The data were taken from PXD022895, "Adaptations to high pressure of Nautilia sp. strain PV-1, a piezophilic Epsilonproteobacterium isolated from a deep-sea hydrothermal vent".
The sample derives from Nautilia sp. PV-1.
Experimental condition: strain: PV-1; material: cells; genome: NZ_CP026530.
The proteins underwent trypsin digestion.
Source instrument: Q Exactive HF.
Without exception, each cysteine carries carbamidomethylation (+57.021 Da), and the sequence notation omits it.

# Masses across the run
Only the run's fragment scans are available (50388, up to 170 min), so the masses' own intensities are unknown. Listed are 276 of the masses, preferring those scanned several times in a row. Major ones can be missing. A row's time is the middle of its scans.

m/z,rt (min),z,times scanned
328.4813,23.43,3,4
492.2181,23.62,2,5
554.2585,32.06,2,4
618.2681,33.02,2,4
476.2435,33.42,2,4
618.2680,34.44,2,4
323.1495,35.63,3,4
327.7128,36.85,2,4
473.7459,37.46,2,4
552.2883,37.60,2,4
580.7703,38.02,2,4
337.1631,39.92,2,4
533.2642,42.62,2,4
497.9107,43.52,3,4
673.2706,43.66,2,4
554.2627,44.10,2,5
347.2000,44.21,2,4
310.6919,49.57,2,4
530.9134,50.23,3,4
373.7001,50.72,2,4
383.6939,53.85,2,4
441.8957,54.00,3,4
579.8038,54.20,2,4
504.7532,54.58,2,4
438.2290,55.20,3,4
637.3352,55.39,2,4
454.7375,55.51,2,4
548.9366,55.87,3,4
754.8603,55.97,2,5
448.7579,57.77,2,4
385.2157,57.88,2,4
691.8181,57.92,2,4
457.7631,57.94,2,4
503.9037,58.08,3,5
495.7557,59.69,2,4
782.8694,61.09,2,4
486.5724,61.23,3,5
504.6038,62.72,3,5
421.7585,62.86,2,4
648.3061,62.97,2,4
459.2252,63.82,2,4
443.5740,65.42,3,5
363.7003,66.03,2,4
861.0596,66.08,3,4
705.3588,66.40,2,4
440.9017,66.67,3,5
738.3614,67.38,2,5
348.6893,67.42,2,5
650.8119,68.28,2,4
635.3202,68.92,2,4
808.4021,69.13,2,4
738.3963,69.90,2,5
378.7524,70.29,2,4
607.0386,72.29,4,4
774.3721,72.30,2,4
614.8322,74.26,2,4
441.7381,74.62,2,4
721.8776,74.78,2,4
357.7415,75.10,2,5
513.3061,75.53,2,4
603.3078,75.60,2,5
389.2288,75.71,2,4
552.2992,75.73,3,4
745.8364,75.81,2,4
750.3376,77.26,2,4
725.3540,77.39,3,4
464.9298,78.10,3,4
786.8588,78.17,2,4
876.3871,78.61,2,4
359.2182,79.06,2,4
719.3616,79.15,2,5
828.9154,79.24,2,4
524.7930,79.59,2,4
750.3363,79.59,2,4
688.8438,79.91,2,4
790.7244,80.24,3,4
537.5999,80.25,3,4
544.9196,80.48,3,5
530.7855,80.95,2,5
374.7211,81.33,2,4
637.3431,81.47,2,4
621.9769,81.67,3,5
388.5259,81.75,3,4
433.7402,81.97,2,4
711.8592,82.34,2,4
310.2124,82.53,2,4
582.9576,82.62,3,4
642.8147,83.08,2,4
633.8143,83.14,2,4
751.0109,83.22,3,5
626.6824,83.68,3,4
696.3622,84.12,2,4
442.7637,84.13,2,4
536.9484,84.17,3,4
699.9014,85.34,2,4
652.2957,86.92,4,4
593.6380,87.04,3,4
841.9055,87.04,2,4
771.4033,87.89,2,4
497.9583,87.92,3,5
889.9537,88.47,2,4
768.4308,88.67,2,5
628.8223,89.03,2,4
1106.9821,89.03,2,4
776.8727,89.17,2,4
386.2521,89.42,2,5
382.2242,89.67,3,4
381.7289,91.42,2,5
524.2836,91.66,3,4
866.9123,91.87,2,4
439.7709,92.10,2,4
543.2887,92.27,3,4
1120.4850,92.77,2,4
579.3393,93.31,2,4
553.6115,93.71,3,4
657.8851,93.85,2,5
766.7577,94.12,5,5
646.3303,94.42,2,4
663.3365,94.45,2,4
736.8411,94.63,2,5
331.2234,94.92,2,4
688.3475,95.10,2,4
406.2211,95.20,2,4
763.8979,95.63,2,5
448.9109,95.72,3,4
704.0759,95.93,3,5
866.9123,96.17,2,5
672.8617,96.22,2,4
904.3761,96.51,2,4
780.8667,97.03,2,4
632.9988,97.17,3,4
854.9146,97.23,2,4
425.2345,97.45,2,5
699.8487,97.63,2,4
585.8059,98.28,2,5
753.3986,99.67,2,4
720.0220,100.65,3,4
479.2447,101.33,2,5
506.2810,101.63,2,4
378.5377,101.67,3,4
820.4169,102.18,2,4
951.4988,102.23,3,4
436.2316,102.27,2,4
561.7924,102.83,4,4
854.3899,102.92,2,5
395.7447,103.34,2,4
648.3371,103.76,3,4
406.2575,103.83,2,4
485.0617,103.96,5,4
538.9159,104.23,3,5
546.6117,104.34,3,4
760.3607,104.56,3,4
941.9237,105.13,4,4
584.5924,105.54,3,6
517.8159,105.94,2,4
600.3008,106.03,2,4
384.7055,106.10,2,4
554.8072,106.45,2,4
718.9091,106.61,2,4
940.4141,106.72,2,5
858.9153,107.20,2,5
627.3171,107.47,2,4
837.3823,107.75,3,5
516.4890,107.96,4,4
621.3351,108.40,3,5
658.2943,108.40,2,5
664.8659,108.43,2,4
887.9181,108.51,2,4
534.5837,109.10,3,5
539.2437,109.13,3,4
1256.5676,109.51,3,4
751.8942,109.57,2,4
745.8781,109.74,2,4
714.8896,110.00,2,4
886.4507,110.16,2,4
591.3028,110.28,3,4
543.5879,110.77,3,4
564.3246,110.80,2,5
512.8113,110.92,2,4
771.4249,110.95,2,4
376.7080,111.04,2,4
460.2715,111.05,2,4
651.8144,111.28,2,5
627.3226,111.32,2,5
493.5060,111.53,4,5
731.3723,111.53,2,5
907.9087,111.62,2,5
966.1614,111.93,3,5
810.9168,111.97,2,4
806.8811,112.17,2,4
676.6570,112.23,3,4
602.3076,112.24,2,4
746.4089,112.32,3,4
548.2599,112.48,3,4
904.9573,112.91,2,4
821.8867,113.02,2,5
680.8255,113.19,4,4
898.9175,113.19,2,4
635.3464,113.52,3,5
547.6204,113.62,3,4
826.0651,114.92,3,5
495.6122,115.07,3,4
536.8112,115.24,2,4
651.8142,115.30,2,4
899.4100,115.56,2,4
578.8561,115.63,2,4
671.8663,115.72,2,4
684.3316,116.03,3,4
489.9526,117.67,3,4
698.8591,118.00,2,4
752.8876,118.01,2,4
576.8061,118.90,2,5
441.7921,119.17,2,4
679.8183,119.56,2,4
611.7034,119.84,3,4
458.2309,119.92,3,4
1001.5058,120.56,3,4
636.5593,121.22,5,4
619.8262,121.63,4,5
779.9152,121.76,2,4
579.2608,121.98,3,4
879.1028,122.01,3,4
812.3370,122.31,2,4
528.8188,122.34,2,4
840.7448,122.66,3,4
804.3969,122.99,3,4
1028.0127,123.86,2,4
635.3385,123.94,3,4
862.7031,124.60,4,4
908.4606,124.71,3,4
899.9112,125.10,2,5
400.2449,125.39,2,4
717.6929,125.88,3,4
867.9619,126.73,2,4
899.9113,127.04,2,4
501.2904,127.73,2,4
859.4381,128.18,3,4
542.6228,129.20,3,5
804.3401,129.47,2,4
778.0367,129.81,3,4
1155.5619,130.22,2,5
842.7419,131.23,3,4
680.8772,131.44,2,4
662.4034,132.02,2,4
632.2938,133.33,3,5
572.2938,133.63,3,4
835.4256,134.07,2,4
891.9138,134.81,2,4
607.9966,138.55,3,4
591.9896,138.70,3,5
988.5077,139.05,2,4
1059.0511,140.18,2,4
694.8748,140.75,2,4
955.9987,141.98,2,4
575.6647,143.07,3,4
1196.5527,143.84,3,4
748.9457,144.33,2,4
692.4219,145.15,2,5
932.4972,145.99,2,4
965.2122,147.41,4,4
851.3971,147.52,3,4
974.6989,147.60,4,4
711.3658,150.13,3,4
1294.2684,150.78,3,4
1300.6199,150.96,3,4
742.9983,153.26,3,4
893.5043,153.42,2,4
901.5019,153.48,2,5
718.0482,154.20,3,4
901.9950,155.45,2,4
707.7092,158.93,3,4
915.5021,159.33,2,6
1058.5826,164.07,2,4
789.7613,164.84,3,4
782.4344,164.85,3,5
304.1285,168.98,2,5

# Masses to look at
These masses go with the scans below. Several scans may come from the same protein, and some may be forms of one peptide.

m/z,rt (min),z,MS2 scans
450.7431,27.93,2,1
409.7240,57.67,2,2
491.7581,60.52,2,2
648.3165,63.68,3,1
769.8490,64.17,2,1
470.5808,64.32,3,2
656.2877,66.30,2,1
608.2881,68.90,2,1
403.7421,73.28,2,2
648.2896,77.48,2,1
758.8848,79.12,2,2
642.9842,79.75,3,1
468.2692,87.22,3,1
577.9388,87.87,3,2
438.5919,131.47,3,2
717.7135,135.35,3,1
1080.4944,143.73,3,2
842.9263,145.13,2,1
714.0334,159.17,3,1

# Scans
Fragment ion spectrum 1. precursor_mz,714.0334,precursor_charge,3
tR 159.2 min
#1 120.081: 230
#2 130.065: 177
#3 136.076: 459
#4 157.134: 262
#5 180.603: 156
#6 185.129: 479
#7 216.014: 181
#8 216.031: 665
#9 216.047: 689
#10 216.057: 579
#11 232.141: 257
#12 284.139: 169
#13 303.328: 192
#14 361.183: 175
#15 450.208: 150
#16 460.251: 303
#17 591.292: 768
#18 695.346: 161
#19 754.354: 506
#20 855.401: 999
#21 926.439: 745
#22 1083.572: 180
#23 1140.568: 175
Likeliest peptide: ALIGFAGSPWTIATYMVEGR
Conf.: 90%
Competing matches: n/a
Peak annotations:
* 120.08 = imm. F
* 136.08 = imm. Y
* 157.13 = a2
* 185.13 = b2
* 232.14 = y2
* 284.14 = int PW
* 361.18 = y3
* 460.25 = y4
* 591.29 = y5
* 754.35 = y6
* 855.40 = y7
* 926.44 = y8
* 1140.57 = y10

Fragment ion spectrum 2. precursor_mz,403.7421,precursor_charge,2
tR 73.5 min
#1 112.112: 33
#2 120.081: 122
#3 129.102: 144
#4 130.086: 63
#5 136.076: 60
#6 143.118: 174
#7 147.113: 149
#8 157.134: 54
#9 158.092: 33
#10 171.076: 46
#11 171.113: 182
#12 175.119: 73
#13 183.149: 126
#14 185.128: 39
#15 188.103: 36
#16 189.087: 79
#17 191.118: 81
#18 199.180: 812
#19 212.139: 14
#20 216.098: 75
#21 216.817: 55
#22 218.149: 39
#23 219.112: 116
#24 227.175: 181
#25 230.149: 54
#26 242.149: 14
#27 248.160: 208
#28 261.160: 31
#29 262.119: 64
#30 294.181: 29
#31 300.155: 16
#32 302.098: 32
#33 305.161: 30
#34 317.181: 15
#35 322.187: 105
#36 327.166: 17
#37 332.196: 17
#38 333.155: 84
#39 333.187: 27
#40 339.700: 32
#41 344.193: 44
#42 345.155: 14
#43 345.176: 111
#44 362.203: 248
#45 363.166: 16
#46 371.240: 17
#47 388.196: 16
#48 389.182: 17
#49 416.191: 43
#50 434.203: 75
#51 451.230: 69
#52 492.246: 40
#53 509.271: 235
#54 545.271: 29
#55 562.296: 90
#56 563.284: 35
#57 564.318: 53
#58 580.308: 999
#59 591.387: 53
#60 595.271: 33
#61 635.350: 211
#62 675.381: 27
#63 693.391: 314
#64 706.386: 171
Likeliest peptide: LLAFNTK
Conf.: 99%
Competing matches: n/a
Peak annotations:
* 120.08 = imm. F
* 129.10 = y1-H2O
* 130.09 = y1-NH3
* 147.11 = y1
* 157.13 = int LA-CO
* 185.13 = int LA
* 188.10 = int NT-CO
* 191.12 = int AF-CO
* 199.18 = a2
* 216.10 = int NT
* 219.11 = int AF
* 227.18 = b2
* 230.15 = y2-H2O
* 248.16 = y2
* 262.12 = int FN
* 332.20 = int LAF
* 333.16 = int AFN
* 344.19 = y3-H2O
* 345.16 = int FNT-H2O
* 345.18 = y3-NH3
* 362.20 = y3
* 363.17 = int FNT
* 434.20 = int AFNT
* 492.25 = y4-NH3
* 509.27 = y4
* 562.30 = y5-H2O
* 563.28 = y5-NH3
* 580.31 = y5
* 675.38 = y6-H2O
* 693.39 = y6

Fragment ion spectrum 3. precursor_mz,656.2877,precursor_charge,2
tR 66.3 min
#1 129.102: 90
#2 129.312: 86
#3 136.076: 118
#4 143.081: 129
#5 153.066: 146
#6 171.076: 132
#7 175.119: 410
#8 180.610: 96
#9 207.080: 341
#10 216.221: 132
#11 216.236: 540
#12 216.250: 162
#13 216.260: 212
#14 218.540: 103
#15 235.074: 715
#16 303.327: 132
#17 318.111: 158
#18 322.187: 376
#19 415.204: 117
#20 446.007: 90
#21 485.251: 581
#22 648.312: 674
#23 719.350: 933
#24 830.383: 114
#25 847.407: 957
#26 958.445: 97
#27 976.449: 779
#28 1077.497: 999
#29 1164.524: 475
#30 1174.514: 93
Likeliest peptide: M(ox)STEQAYYFR
Conf.: 99%
Competing matches: n/a
Peak annotations:
* 136.08 = imm. Y
* 171.08 = b2-CH4SO
* 175.12 = y1
* 207.08 = a2
* 235.07 = b2
* 318.11 = b3-H2O
* 322.19 = y2
* 485.25 = y3
* 648.31 = y4
* 719.35 = y5
* 830.38 = y6-NH3
* 847.41 = y6
* 958.45 = y7-H2O
* 976.45 = y7
* 1077.50 = y8
* 1164.52 = y9

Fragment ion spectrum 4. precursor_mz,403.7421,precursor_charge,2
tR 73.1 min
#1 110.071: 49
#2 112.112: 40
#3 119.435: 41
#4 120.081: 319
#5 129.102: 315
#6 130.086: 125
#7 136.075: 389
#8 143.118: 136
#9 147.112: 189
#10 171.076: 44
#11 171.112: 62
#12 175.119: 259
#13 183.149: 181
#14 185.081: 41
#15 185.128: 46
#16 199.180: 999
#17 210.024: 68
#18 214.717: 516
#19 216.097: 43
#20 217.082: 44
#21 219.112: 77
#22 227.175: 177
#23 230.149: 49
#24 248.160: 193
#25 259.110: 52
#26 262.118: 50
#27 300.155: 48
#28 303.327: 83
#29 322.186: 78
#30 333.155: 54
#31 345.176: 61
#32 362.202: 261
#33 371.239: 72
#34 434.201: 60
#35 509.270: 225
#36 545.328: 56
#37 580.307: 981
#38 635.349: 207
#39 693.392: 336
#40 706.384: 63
The same precursor as scan 2 and at about the same time. The peaks in common include that scan's b2, y1, y2, y3, y4, y5 and y6.
Likeliest peptide: LLAFNTK
Conf.: 99%
Competing matches: n/a
Peak annotations:
* 120.08 = imm. F
* 129.10 = y1-H2O
* 130.09 = y1-NH3
* 147.11 = y1
* 185.13 = int LA
* 199.18 = a2
* 216.10 = int NT
* 219.11 = int AF
* 227.18 = b2
* 230.15 = y2-H2O
* 248.16 = y2
* 262.12 = int FN
* 333.16 = int AFN
* 345.18 = y3-NH3
* 362.20 = y3
* 434.20 = int AFNT
* 509.27 = y4
* 580.31 = y5
* 693.39 = y6

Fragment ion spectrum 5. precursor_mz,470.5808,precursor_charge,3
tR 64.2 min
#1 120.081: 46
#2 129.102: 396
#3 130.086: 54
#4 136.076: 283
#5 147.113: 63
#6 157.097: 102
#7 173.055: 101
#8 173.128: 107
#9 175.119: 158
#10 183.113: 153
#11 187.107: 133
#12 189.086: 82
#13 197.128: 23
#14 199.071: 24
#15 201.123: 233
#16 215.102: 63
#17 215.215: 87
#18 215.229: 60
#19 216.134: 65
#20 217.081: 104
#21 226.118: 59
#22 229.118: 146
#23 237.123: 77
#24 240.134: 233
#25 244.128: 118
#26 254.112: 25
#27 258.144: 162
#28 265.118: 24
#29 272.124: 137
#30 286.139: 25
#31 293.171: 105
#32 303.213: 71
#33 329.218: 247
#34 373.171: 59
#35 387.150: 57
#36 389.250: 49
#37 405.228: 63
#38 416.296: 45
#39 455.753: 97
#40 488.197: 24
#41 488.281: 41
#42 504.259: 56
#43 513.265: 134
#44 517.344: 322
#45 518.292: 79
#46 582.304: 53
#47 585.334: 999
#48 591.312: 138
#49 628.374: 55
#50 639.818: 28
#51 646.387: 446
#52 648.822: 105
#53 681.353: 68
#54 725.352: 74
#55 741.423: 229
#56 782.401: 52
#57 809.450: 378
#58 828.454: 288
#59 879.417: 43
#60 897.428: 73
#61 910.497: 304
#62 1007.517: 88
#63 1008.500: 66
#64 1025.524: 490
Likeliest peptide: GIDSIDYIRTEK
Conf.: 80%
Competing matches: other, 20%
Peak annotations:
* 129.10 = y1-H2O
* 130.09 = y1-NH3
* 136.08 = imm. Y
* 147.11 = y1
* 258.14 = a3
* 286.14 = b3
* 373.17 = b4
* 405.23 = y6++
* 628.37 = y5-H2O
* 646.39 = y5
* 809.45 = y6

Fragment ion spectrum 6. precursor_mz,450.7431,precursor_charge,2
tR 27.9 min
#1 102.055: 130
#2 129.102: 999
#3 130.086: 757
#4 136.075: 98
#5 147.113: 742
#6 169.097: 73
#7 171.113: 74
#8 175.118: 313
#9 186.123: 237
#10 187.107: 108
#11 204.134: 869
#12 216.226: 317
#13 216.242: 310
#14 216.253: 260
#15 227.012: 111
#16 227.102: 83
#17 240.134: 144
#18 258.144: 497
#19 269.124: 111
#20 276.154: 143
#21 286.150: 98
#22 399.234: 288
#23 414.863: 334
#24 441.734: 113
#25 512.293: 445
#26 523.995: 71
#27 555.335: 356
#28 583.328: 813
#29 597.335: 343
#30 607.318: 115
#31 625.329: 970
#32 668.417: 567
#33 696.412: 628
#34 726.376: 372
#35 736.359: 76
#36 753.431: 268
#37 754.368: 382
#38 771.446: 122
Likeliest peptide: ERLPEEK
Conf.: 85%
Competing matches: other, 15%
Peak annotations:
* 102.06 = a1
* 129.10 = y1-H2O
* 130.09 = y1-NH3
* 147.11 = y1
* 227.10 = int PE
* 240.13 = b4-NH3++
* 258.14 = y2-H2O
* 269.12 = b2-NH3
* 276.15 = y2
* 286.15 = b2
* 399.23 = b3
* 441.73 = precursor-H2O++
* 597.34 = a5
* 607.32 = b5-H2O
* 625.33 = b5
* 726.38 = a6
* 736.36 = b6-H2O
* 754.37 = b6
Looks chimeric with: RIQNAIGK (2+, m/z 450.27): y2 204.13, b4 512.29, b5 583.33, b6 696.41, b7 753.43

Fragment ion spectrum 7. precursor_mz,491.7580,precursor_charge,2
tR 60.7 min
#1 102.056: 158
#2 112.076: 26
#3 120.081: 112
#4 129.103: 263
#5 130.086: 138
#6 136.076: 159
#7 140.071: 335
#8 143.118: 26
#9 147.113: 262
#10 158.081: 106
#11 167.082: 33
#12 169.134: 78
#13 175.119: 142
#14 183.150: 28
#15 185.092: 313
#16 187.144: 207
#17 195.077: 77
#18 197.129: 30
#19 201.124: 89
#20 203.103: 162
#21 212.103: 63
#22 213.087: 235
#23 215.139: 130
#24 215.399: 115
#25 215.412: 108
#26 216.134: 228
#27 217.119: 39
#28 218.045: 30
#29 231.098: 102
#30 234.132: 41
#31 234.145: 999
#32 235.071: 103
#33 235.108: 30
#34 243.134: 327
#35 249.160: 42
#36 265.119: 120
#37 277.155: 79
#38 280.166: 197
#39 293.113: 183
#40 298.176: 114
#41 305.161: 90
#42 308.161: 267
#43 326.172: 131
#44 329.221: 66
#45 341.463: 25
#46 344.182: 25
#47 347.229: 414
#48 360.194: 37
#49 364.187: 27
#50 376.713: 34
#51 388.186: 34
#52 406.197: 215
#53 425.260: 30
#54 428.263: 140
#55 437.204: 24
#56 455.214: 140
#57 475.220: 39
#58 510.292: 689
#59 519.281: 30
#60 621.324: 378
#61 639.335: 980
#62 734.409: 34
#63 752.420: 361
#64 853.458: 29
Likeliest peptide: ETIEYLSK
Conf.: 99%
Competing matches: n/a
Peak annotations:
* 102.06 = a1
* 129.10 = y1-H2O
* 130.09 = y1-NH3
* 136.08 = imm. Y
* 147.11 = y1
* 187.14 = int TI-CO
* 197.13 = int TI-H2O
* 201.12 = int LS
* 203.10 = a2
* 213.09 = b2-H2O
* 215.14 = int TI
* 216.13 = y2-H2O
* 217.12 = y2-NH3
* 231.10 = b2
* 234.15 = y2
* 243.13 = int IE
* 249.16 = int YL-CO
* 265.12 = int EY-CO
* 277.16 = int YL
* 293.11 = int EY
* 326.17 = b3-H2O
* 329.22 = y3-H2O
* 344.18 = b3
* 347.23 = y3
* 364.19 = int YLS
* 376.71 = y6++
* 388.19 = int IEY-H2O
* 406.20 = int IEY
* 455.21 = b4-H2O
* 510.29 = y4
* 519.28 = int IEYL
* 621.32 = y5-H2O
* 639.34 = y5
* 734.41 = y6-H2O
* 752.42 = y6

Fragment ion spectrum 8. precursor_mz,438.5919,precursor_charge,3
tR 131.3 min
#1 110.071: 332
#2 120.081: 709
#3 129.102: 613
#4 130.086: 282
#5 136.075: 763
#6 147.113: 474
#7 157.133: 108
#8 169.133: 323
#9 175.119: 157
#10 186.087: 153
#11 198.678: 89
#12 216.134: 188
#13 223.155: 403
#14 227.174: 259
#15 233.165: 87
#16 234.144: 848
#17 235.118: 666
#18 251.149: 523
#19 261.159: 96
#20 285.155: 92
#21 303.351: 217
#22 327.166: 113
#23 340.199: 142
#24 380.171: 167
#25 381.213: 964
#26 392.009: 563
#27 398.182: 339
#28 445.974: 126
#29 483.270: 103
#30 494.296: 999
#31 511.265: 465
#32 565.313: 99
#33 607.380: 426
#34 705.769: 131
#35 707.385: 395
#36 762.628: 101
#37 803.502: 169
Likeliest peptide: YPHIPVILFSK
Conf.: 99%
Competing matches: n/a
Peak annotations:
* 110.07 = imm. H
* 120.08 = imm. F
* 129.10 = y1-H2O
* 130.09 = y1-NH3
* 136.08 = imm. Y
* 147.11 = y1
* 216.13 = y2-H2O
* 223.16 = int HI-CO
* 227.17 = int IL
* 233.17 = int LF-CO
* 234.14 = y2
* 235.12 = int PH
* 251.15 = int HI
* 261.16 = int LF
* 380.17 = b3-H2O
* 381.21 = y3
* 398.18 = b3
* 483.27 = a4
* 494.30 = y4
* 511.27 = b4
* 607.38 = y5
* 707.39 = b6
* 803.50 = y7

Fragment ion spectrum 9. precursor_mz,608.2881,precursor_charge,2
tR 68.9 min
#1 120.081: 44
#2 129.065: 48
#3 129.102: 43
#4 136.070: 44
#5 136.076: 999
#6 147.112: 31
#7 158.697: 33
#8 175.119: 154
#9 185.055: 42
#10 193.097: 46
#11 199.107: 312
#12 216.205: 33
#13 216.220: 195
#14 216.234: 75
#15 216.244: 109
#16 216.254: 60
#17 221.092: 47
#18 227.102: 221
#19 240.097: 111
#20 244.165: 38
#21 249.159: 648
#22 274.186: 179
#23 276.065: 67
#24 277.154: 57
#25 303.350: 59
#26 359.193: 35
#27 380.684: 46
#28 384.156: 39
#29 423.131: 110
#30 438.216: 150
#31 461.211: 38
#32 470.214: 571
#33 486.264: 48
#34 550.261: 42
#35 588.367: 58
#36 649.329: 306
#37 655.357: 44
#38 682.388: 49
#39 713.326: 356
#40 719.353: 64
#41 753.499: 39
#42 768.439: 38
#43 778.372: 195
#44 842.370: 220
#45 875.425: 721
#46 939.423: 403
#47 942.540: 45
Likeliest peptide: YLPEYM(ox)EVR
Conf.: 99%
Competing matches: n/a
Peak annotations:
* 136.08 = imm. Y
* 175.12 = y1
* 199.11 = int PE-CO
* 227.10 = int PE
* 249.16 = a2
* 274.19 = y2
* 277.15 = b2
* 438.22 = y7-CH4SO++
* 461.21 = y7-H2O++
* 470.21 = y7++
* 486.26 = y4-CH4SO
* 550.26 = y4
* 649.33 = y5-CH4SO
* 713.33 = y5
* 778.37 = y6-CH4SO
* 842.37 = y6
* 875.43 = y7-CH4SO
* 939.42 = y7

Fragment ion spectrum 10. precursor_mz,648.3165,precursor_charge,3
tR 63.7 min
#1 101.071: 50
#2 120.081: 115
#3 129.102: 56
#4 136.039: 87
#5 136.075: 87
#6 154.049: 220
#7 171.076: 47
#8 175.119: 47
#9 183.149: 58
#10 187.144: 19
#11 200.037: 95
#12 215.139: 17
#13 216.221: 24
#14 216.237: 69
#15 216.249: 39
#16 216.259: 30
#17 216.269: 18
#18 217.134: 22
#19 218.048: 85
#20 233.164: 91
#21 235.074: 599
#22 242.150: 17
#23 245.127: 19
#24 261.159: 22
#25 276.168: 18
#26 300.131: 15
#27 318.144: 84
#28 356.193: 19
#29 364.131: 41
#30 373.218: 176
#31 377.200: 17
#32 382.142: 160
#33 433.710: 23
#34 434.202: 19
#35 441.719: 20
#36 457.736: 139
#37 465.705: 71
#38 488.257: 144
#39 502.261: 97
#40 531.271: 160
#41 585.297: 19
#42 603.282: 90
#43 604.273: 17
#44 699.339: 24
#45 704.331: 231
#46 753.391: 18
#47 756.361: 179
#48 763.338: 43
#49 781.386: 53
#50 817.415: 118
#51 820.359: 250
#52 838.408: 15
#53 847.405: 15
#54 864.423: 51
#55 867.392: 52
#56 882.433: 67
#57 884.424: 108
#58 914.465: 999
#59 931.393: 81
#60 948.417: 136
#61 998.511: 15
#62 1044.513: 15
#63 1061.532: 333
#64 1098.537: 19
Likeliest peptide: IFKDNYTLQGNM(ox)EPTR
Conf.: 99%
Competing matches: n/a
Peak annotations:
* 101.07 = imm. Q
* 120.08 = imm. F
* 136.08 = imm. Y
* 175.12 = y1
* 233.16 = a2
* 261.16 = b2
* 276.17 = y2
* 300.13 = int QGN
* 356.19 = y3-NH3
* 373.22 = y3
* 441.72 = b7++
* 465.71 = y8-H2O++
* 502.26 = y4
* 585.30 = y5-CH4SO
* 699.34 = y6-CH4SO
* 753.39 = a6
* 756.36 = y7-CH4SO
* 763.34 = y6
* 781.39 = b6
* 820.36 = y7
* 864.42 = b7-H2O
* 882.43 = b7
* 884.42 = y8-CH4SO
* 931.39 = y8-NH3
* 948.42 = y8
Looks chimeric with: SM(ox)FPITDAQNR (2+, m/z 648.31): b2 235.07, b3 382.14, y4 488.26, y5 603.28, y6 704.33, y7 817.42, y8 914.47, y9 1061.53

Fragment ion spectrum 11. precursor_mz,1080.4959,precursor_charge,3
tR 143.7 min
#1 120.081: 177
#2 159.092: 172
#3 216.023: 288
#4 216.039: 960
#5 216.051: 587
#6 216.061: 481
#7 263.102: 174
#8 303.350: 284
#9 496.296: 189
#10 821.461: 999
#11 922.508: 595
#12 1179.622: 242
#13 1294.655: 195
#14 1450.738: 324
Likeliest peptide: GVGLYM(ox)DEM(ox)DGEFDVVGVDWATPIDHALR
Conf.: 60%
Competing matches: other, 40%
Peak annotations:
* 120.08 = imm. F
* 159.09 = imm. W
* 263.10 = int FD
* 496.30 = y4
* 821.46 = y7
* 922.51 = y8
* 1179.62 = y10
* 1294.66 = y11
* 1450.74 = y13

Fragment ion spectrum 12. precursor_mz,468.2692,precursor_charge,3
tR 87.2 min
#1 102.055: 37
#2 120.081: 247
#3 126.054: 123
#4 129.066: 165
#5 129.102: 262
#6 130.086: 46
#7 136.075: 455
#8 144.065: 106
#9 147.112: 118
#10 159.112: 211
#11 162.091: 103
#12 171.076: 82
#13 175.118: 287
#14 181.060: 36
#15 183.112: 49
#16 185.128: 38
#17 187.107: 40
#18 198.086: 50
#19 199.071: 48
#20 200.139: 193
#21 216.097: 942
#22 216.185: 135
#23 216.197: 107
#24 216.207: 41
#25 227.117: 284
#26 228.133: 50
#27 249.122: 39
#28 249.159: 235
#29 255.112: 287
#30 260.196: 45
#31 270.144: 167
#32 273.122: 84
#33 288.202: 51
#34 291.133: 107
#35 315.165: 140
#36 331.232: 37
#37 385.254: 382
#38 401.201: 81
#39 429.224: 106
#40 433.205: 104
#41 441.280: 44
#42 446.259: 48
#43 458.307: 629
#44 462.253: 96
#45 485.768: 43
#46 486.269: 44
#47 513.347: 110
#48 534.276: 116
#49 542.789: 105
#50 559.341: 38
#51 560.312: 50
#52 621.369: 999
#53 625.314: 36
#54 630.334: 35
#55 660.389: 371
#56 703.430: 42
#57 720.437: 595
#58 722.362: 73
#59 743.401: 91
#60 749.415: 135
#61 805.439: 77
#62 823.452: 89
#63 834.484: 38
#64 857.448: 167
Likeliest peptide: no reliable match

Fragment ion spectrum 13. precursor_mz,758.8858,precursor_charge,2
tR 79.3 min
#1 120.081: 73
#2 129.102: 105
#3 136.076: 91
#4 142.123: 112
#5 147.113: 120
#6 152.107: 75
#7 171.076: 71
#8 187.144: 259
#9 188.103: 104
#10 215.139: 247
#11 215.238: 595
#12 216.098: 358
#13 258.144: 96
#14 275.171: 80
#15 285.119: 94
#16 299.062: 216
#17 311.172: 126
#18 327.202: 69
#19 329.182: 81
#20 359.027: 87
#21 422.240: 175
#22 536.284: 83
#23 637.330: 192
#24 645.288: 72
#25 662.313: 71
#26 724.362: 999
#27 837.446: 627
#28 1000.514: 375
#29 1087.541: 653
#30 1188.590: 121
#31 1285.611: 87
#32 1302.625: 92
Likeliest peptide: LTNTSYISTNFQK
Conf.: 99%
Competing matches: n/a
Peak annotations:
* 120.08 = imm. F
* 129.10 = y1-H2O
* 136.08 = imm. Y
* 147.11 = y1
* 187.14 = a2
* 188.10 = int TN-CO
* 215.14 = b2
* 216.10 = int TN
* 258.14 = y2-NH3
* 275.17 = y2
* 311.17 = b3-H2O
* 329.18 = b3
* 422.24 = y3
* 536.28 = y4
* 637.33 = y5
* 662.31 = b6-H2O
* 724.36 = y6
* 837.45 = y7
* 1000.51 = y8
* 1087.54 = y9
* 1188.59 = y10
* 1285.61 = y11-NH3
* 1302.63 = y11

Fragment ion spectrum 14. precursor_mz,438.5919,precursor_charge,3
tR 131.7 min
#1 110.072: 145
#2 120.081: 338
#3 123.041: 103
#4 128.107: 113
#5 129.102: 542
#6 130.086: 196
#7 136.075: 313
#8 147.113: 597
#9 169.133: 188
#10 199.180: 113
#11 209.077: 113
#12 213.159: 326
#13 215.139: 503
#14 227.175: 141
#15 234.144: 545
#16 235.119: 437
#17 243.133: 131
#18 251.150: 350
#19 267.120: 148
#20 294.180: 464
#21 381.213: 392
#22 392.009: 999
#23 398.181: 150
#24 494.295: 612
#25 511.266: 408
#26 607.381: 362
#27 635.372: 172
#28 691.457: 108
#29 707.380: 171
Same precursor as scan 8 and at about the same time. The peaks in common include scan 8's b3, b4, b6, y1, y2, y3, y4 and y5.
Likeliest peptide: YPHIPVILFSK
Conf.: 99%
Competing matches: n/a
Peak annotations:
* 110.07 = imm. H
* 120.08 = imm. F
* 129.10 = y1-H2O
* 130.09 = y1-NH3
* 136.08 = imm. Y
* 147.11 = y1
* 199.18 = int IL-CO
* 213.16 = int VI
* 227.18 = int IL
* 234.14 = y2
* 235.12 = int PH
* 251.15 = int HI
* 381.21 = y3
* 398.18 = b3
* 494.30 = y4
* 511.27 = b4
* 607.38 = y5
* 707.38 = b6

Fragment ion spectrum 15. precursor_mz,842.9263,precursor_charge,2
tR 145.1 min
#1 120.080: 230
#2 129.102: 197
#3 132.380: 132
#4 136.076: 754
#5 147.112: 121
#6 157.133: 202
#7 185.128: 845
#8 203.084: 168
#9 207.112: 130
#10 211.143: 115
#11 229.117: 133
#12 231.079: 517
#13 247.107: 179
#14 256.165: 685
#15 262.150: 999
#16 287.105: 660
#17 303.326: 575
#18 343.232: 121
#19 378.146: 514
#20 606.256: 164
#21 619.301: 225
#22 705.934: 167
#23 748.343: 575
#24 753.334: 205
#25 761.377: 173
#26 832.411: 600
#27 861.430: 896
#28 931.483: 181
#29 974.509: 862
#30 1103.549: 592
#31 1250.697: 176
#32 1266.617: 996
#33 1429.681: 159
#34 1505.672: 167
Likeliest peptide: IAAYYEILEEIDSR
Conf.: 99%
Competing matches: n/a
Peak annotations:
* 136.08 = imm. Y
* 157.13 = a2
* 185.13 = b2
* 229.12 = int ID
* 256.17 = b3
* 262.15 = y2
* 619.30 = y5
* 748.34 = y6
* 861.43 = y7
* 974.51 = y8
* 1103.55 = y9
* 1266.62 = y10
* 1429.68 = y11

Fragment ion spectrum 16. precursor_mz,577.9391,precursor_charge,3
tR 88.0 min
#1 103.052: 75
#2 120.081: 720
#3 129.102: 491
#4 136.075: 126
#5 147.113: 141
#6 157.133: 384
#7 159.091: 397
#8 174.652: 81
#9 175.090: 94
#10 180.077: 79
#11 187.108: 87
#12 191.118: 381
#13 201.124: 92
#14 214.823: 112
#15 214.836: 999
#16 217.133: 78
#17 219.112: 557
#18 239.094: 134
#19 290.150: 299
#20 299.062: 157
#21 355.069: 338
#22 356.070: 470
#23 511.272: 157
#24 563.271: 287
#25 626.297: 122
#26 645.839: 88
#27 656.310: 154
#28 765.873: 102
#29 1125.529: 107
Likeliest peptide: FAAMWGTNNIDHQAR
Conf.: 90%
Competing matches: n/a
Peak annotations:
* 120.08 = imm. F
* 159.09 = imm. W
* 191.12 = a2
* 219.11 = b2
* 290.15 = b3
* 511.27 = y4
* 563.27 = y10++
* 626.30 = y5
* 656.31 = y11++
* 1125.53 = y10

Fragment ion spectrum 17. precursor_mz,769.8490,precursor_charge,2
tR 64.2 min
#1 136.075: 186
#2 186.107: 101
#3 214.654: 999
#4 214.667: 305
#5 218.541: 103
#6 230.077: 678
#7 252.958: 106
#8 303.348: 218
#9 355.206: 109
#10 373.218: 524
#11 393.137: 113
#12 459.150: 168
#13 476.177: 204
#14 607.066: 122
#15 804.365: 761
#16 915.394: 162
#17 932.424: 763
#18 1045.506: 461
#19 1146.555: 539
Likeliest peptide: DNYTLQGNMEPTR
Conf.: 99%
Competing matches: n/a
Peak annotations:
* 136.08 = imm. Y
* 230.08 = b2
* 355.21 = y3-H2O
* 373.22 = y3
* 393.14 = b3
* 476.18 = b4-H2O
* 804.37 = y7
* 915.39 = y8-NH3
* 932.42 = y8
* 1045.51 = y9
* 1146.56 = y10

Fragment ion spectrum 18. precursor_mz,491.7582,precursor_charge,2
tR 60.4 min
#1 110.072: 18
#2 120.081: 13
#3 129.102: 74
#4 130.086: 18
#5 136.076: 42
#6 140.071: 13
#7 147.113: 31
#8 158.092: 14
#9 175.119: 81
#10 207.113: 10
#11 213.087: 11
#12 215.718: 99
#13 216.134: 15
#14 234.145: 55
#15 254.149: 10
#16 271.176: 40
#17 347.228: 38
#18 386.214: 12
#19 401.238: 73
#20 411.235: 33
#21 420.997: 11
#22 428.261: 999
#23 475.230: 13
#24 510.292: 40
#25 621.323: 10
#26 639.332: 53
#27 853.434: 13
The same precursor as scan 7 and at about the same time. The peaks in common include that scan's y1, y2, y3, y4 and y5.
Likeliest peptide: ETIEYLSK
Conf.: 99%
Competing matches: n/a
Peak annotations:
* 129.10 = y1-H2O
* 130.09 = y1-NH3
* 136.08 = imm. Y
* 147.11 = y1
* 213.09 = b2-H2O
* 216.13 = y2-H2O
* 234.15 = y2
* 347.23 = y3
* 510.29 = y4
* 621.32 = y5-H2O
* 639.33 = y5

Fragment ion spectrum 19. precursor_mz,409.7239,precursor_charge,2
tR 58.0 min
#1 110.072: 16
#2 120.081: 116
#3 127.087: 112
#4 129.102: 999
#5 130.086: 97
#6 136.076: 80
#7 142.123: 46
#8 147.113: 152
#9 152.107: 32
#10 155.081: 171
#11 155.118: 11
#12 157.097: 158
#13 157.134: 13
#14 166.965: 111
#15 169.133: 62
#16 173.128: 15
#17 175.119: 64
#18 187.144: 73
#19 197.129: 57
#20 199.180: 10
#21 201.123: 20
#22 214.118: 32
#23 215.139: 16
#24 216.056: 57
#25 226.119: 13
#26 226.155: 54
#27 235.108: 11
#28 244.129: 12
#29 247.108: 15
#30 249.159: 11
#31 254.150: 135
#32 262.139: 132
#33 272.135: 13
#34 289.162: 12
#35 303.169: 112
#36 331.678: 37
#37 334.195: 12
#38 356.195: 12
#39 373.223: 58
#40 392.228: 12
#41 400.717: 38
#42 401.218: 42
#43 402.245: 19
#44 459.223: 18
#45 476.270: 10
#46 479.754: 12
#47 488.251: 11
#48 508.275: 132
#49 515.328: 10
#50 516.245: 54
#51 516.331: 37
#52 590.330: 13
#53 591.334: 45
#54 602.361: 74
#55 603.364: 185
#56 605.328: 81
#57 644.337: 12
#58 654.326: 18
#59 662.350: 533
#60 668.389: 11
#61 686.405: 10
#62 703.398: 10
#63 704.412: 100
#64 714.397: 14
Likeliest peptide: GVGPVFDK
Conf.: 75%
Competing matches: other, 25%
Peak annotations:
* 120.08 = imm. F
* 127.09 = int GP-CO
* 129.10 = a2
* 130.09 = y1-NH3
* 147.11 = y1
* 155.08 = int GP
* 157.10 = b2
* 169.13 = int PV-CO
* 197.13 = int PV
* 214.12 = b3
* 244.13 = y2-H2O
* 254.15 = int VGP
* 262.14 = y2
* 303.17 = y5++
* 331.68 = y6++
* 392.23 = b5-H2O
* 400.72 = precursor-H2O++
* 401.22 = int GPVF
* 459.22 = int PVFD
* 508.28 = y4
* 605.33 = y5
* 644.34 = y6-H2O
* 654.33 = b7-H2O
* 662.35 = y6

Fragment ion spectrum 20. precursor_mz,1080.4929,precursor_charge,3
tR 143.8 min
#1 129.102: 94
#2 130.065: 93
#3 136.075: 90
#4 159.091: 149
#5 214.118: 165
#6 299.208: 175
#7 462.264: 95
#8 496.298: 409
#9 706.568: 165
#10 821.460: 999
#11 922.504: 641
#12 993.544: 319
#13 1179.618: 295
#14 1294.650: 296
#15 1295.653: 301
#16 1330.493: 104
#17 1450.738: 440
Likeliest peptide: GVGLYM(ox)DEM(ox)DGEFDVVGVDWATPIDHALR
Conf.: 90%
Competing matches: n/a
Peak annotations:
* 129.10 = a2
* 136.08 = imm. Y
* 159.09 = imm. W
* 214.12 = b3
* 496.30 = y4
* 821.46 = y7
* 922.50 = y8
* 993.54 = y9
* 1179.62 = y10
* 1294.65 = y11
* 1295.65 = y11 13C
* 1450.74 = y13

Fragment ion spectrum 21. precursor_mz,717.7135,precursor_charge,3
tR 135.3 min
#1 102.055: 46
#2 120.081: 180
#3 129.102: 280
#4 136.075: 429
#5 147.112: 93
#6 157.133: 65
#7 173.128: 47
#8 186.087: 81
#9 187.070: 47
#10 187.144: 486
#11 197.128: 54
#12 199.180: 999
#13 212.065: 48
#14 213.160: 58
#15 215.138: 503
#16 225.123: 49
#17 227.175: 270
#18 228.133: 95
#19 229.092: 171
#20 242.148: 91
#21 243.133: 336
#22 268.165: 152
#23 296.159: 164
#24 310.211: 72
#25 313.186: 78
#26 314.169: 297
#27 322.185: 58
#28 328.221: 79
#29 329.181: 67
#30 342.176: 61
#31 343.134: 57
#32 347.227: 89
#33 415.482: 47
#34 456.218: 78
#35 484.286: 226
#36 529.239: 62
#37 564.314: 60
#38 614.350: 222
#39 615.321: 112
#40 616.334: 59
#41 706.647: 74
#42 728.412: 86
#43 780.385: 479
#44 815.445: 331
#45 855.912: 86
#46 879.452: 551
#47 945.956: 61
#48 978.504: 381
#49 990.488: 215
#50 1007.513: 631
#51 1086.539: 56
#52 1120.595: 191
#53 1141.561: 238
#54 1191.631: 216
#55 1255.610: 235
Likeliest peptide: IITINNNLNYYSLMHSLK
Conf.: 99%
Competing matches: n/a
Peak annotations:
* 129.10 = y1-H2O
* 136.08 = imm. Y
* 147.11 = y1
* 199.18 = a2
* 227.18 = b2
* 310.21 = b3-H2O
* 328.22 = b3
* 329.18 = int TIN
* 342.18 = int INN
* 343.13 = int NNN
* 347.23 = y3
* 456.22 = int INNN
* 484.29 = y4
* 615.32 = y5
* 728.41 = y6
* 815.45 = y7
* 855.91 = y14++
* 978.50 = y8
* 1141.56 = y9
* 1255.61 = y10
Looks chimeric with: ELAIQVSEEIFR (2+, m/z 717.39): b2 243.13, b3 314.17, y2 322.19, y4 564.31, y6 780.39, y7 879.45, y8 1007.51, y9 1120.60, y10 1191.63

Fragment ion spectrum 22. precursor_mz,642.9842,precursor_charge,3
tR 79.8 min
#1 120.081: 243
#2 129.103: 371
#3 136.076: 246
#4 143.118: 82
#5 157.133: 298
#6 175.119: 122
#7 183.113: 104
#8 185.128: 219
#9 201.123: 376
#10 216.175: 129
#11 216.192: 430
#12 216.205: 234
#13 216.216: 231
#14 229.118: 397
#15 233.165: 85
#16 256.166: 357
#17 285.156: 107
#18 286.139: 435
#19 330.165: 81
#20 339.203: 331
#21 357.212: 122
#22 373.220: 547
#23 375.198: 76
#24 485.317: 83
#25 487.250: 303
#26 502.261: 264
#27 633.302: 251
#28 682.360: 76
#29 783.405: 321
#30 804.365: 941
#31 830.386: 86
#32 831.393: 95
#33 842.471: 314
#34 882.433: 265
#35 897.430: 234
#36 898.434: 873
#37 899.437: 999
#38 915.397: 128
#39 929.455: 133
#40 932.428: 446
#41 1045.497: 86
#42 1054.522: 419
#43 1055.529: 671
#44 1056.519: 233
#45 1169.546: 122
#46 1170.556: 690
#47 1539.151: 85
Against scan 10, the neutral mass is about 16.00 Da lighter. Recurring here: scan 10's b7, y1, y3 and y4. Shifted by that mass: scan 10's y7 to 804.37, y8 to 932.43.
Likeliest peptide: IFKDNYTLQGNMEPTR
Conf.: 90%
Competing matches: n/a
Peak annotations:
* 120.08 = imm. F
* 136.08 = imm. Y
* 175.12 = y1
* 233.17 = a2
* 373.22 = y3
* 487.25 = b4-NH3
* 502.26 = y4
* 633.30 = y5
* 804.37 = y7
* 882.43 = b7
* 898.43 = y15-H2O++
* 915.40 = y8-NH3
* 932.43 = y8
* 1045.50 = y9

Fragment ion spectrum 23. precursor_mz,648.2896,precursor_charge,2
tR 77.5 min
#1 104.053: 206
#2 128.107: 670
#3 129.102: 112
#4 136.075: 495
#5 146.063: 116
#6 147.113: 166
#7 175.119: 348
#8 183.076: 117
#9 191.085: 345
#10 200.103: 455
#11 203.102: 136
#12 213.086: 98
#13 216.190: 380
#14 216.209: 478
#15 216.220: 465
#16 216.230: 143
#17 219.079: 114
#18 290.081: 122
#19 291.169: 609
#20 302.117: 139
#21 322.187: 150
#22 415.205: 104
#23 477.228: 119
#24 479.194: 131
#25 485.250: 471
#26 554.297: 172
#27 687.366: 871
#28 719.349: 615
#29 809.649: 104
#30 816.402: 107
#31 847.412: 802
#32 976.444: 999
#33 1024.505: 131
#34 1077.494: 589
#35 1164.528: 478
Relative to scan 3, this peptide measures about 16.00 Da lighter. Shared peaks include scan 3's y1, y2, y3, y5, y6, y7, y8 and y9. Shifted by that mass: scan 3's b2 to 219.08.
Likeliest peptide: MSTEQAYYFR
Conf.: 99%
Competing matches: n/a
Peak annotations:
* 104.05 = imm. M
* 136.08 = imm. Y
* 175.12 = y1
* 191.09 = a2
* 200.10 = int QA
* 219.08 = b2
* 302.12 = b3-H2O
* 322.19 = y2
* 485.25 = y3
* 719.35 = y5
* 847.41 = y6
* 976.44 = y7
* 1077.49 = y8
* 1164.53 = y9

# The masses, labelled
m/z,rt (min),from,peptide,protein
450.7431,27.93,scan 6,ERLPEEK,hemE
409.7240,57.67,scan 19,GVGPVFDK (uncertain),"hemE, if the peptide is right"
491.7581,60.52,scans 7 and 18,ETIEYLSK,hemE
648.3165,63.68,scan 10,IFKDNYTLQGNM(ox)EPTR,hemE
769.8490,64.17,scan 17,DNYTLQGNMEPTR,hemE
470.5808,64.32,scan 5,GIDSIDYIRTEK (uncertain),"Formate dehydrogenase (B9L5R1), if the peptide is right"
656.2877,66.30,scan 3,M(ox)STEQAYYFR,Formate dehydrogenase (B9L5R1)
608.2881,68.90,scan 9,YLPEYM(ox)EVR,hemE
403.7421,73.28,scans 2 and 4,LLAFNTK,hemE
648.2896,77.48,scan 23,MSTEQAYYFR,Formate dehydrogenase (B9L5R1)
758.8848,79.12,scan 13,LTNTSYISTNFQK,Trk system potassium uptake protein TrkA (B9L7Q5)
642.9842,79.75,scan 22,IFKDNYTLQGNMEPTR,hemE
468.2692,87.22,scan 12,no label,-
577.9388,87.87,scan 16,FAAMWGTNNIDHQAR,Formate dehydrogenase (B9L5R1)
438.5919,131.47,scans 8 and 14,YPHIPVILFSK,hemE
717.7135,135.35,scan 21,IITINNNLNYYSLMHSLK,Trk system potassium uptake protein TrkA (B9L7Q5)
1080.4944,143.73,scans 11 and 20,GVGLYM(ox)DEM(ox)DGEFDVVGVDWATPIDHALR,hemE
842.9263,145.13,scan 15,IAAYYEILEEIDSR,Trk system potassium uptake protein TrkA (B9L7Q5)
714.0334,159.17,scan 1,ALIGFAGSPWTIATYMVEGR,hemE

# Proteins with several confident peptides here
- Scans 1, 2, 4, 6, 7, 8, 9, 10, 14, 17, 18, 20 and 22: 9 peptides of Uroporphyrinogen decarboxylase (hemE, B9L8M1, Nautilia profundicola). These scans cover residues 26-34, 126-152, 174-188 and 231-286 of its 340 residues. Scans 11 and 19 may belong here too.
- Scans 3, 16 and 23: 2 peptides of Formate dehydrogenase (NAMH_1306, B9L5R1, Nautilia profundicola). These scans cover residues 157-166 and 168-182 of its 183 residues. Scan 5 may belong here too.
- Scans 13, 15 and 21: 3 peptides of Trk system potassium uptake protein TrkA (NAMH_0239, B9L7Q5, Nautilia profundicola). These scans cover residues 97-109, 315-332 and 341-354 of its 427 residues.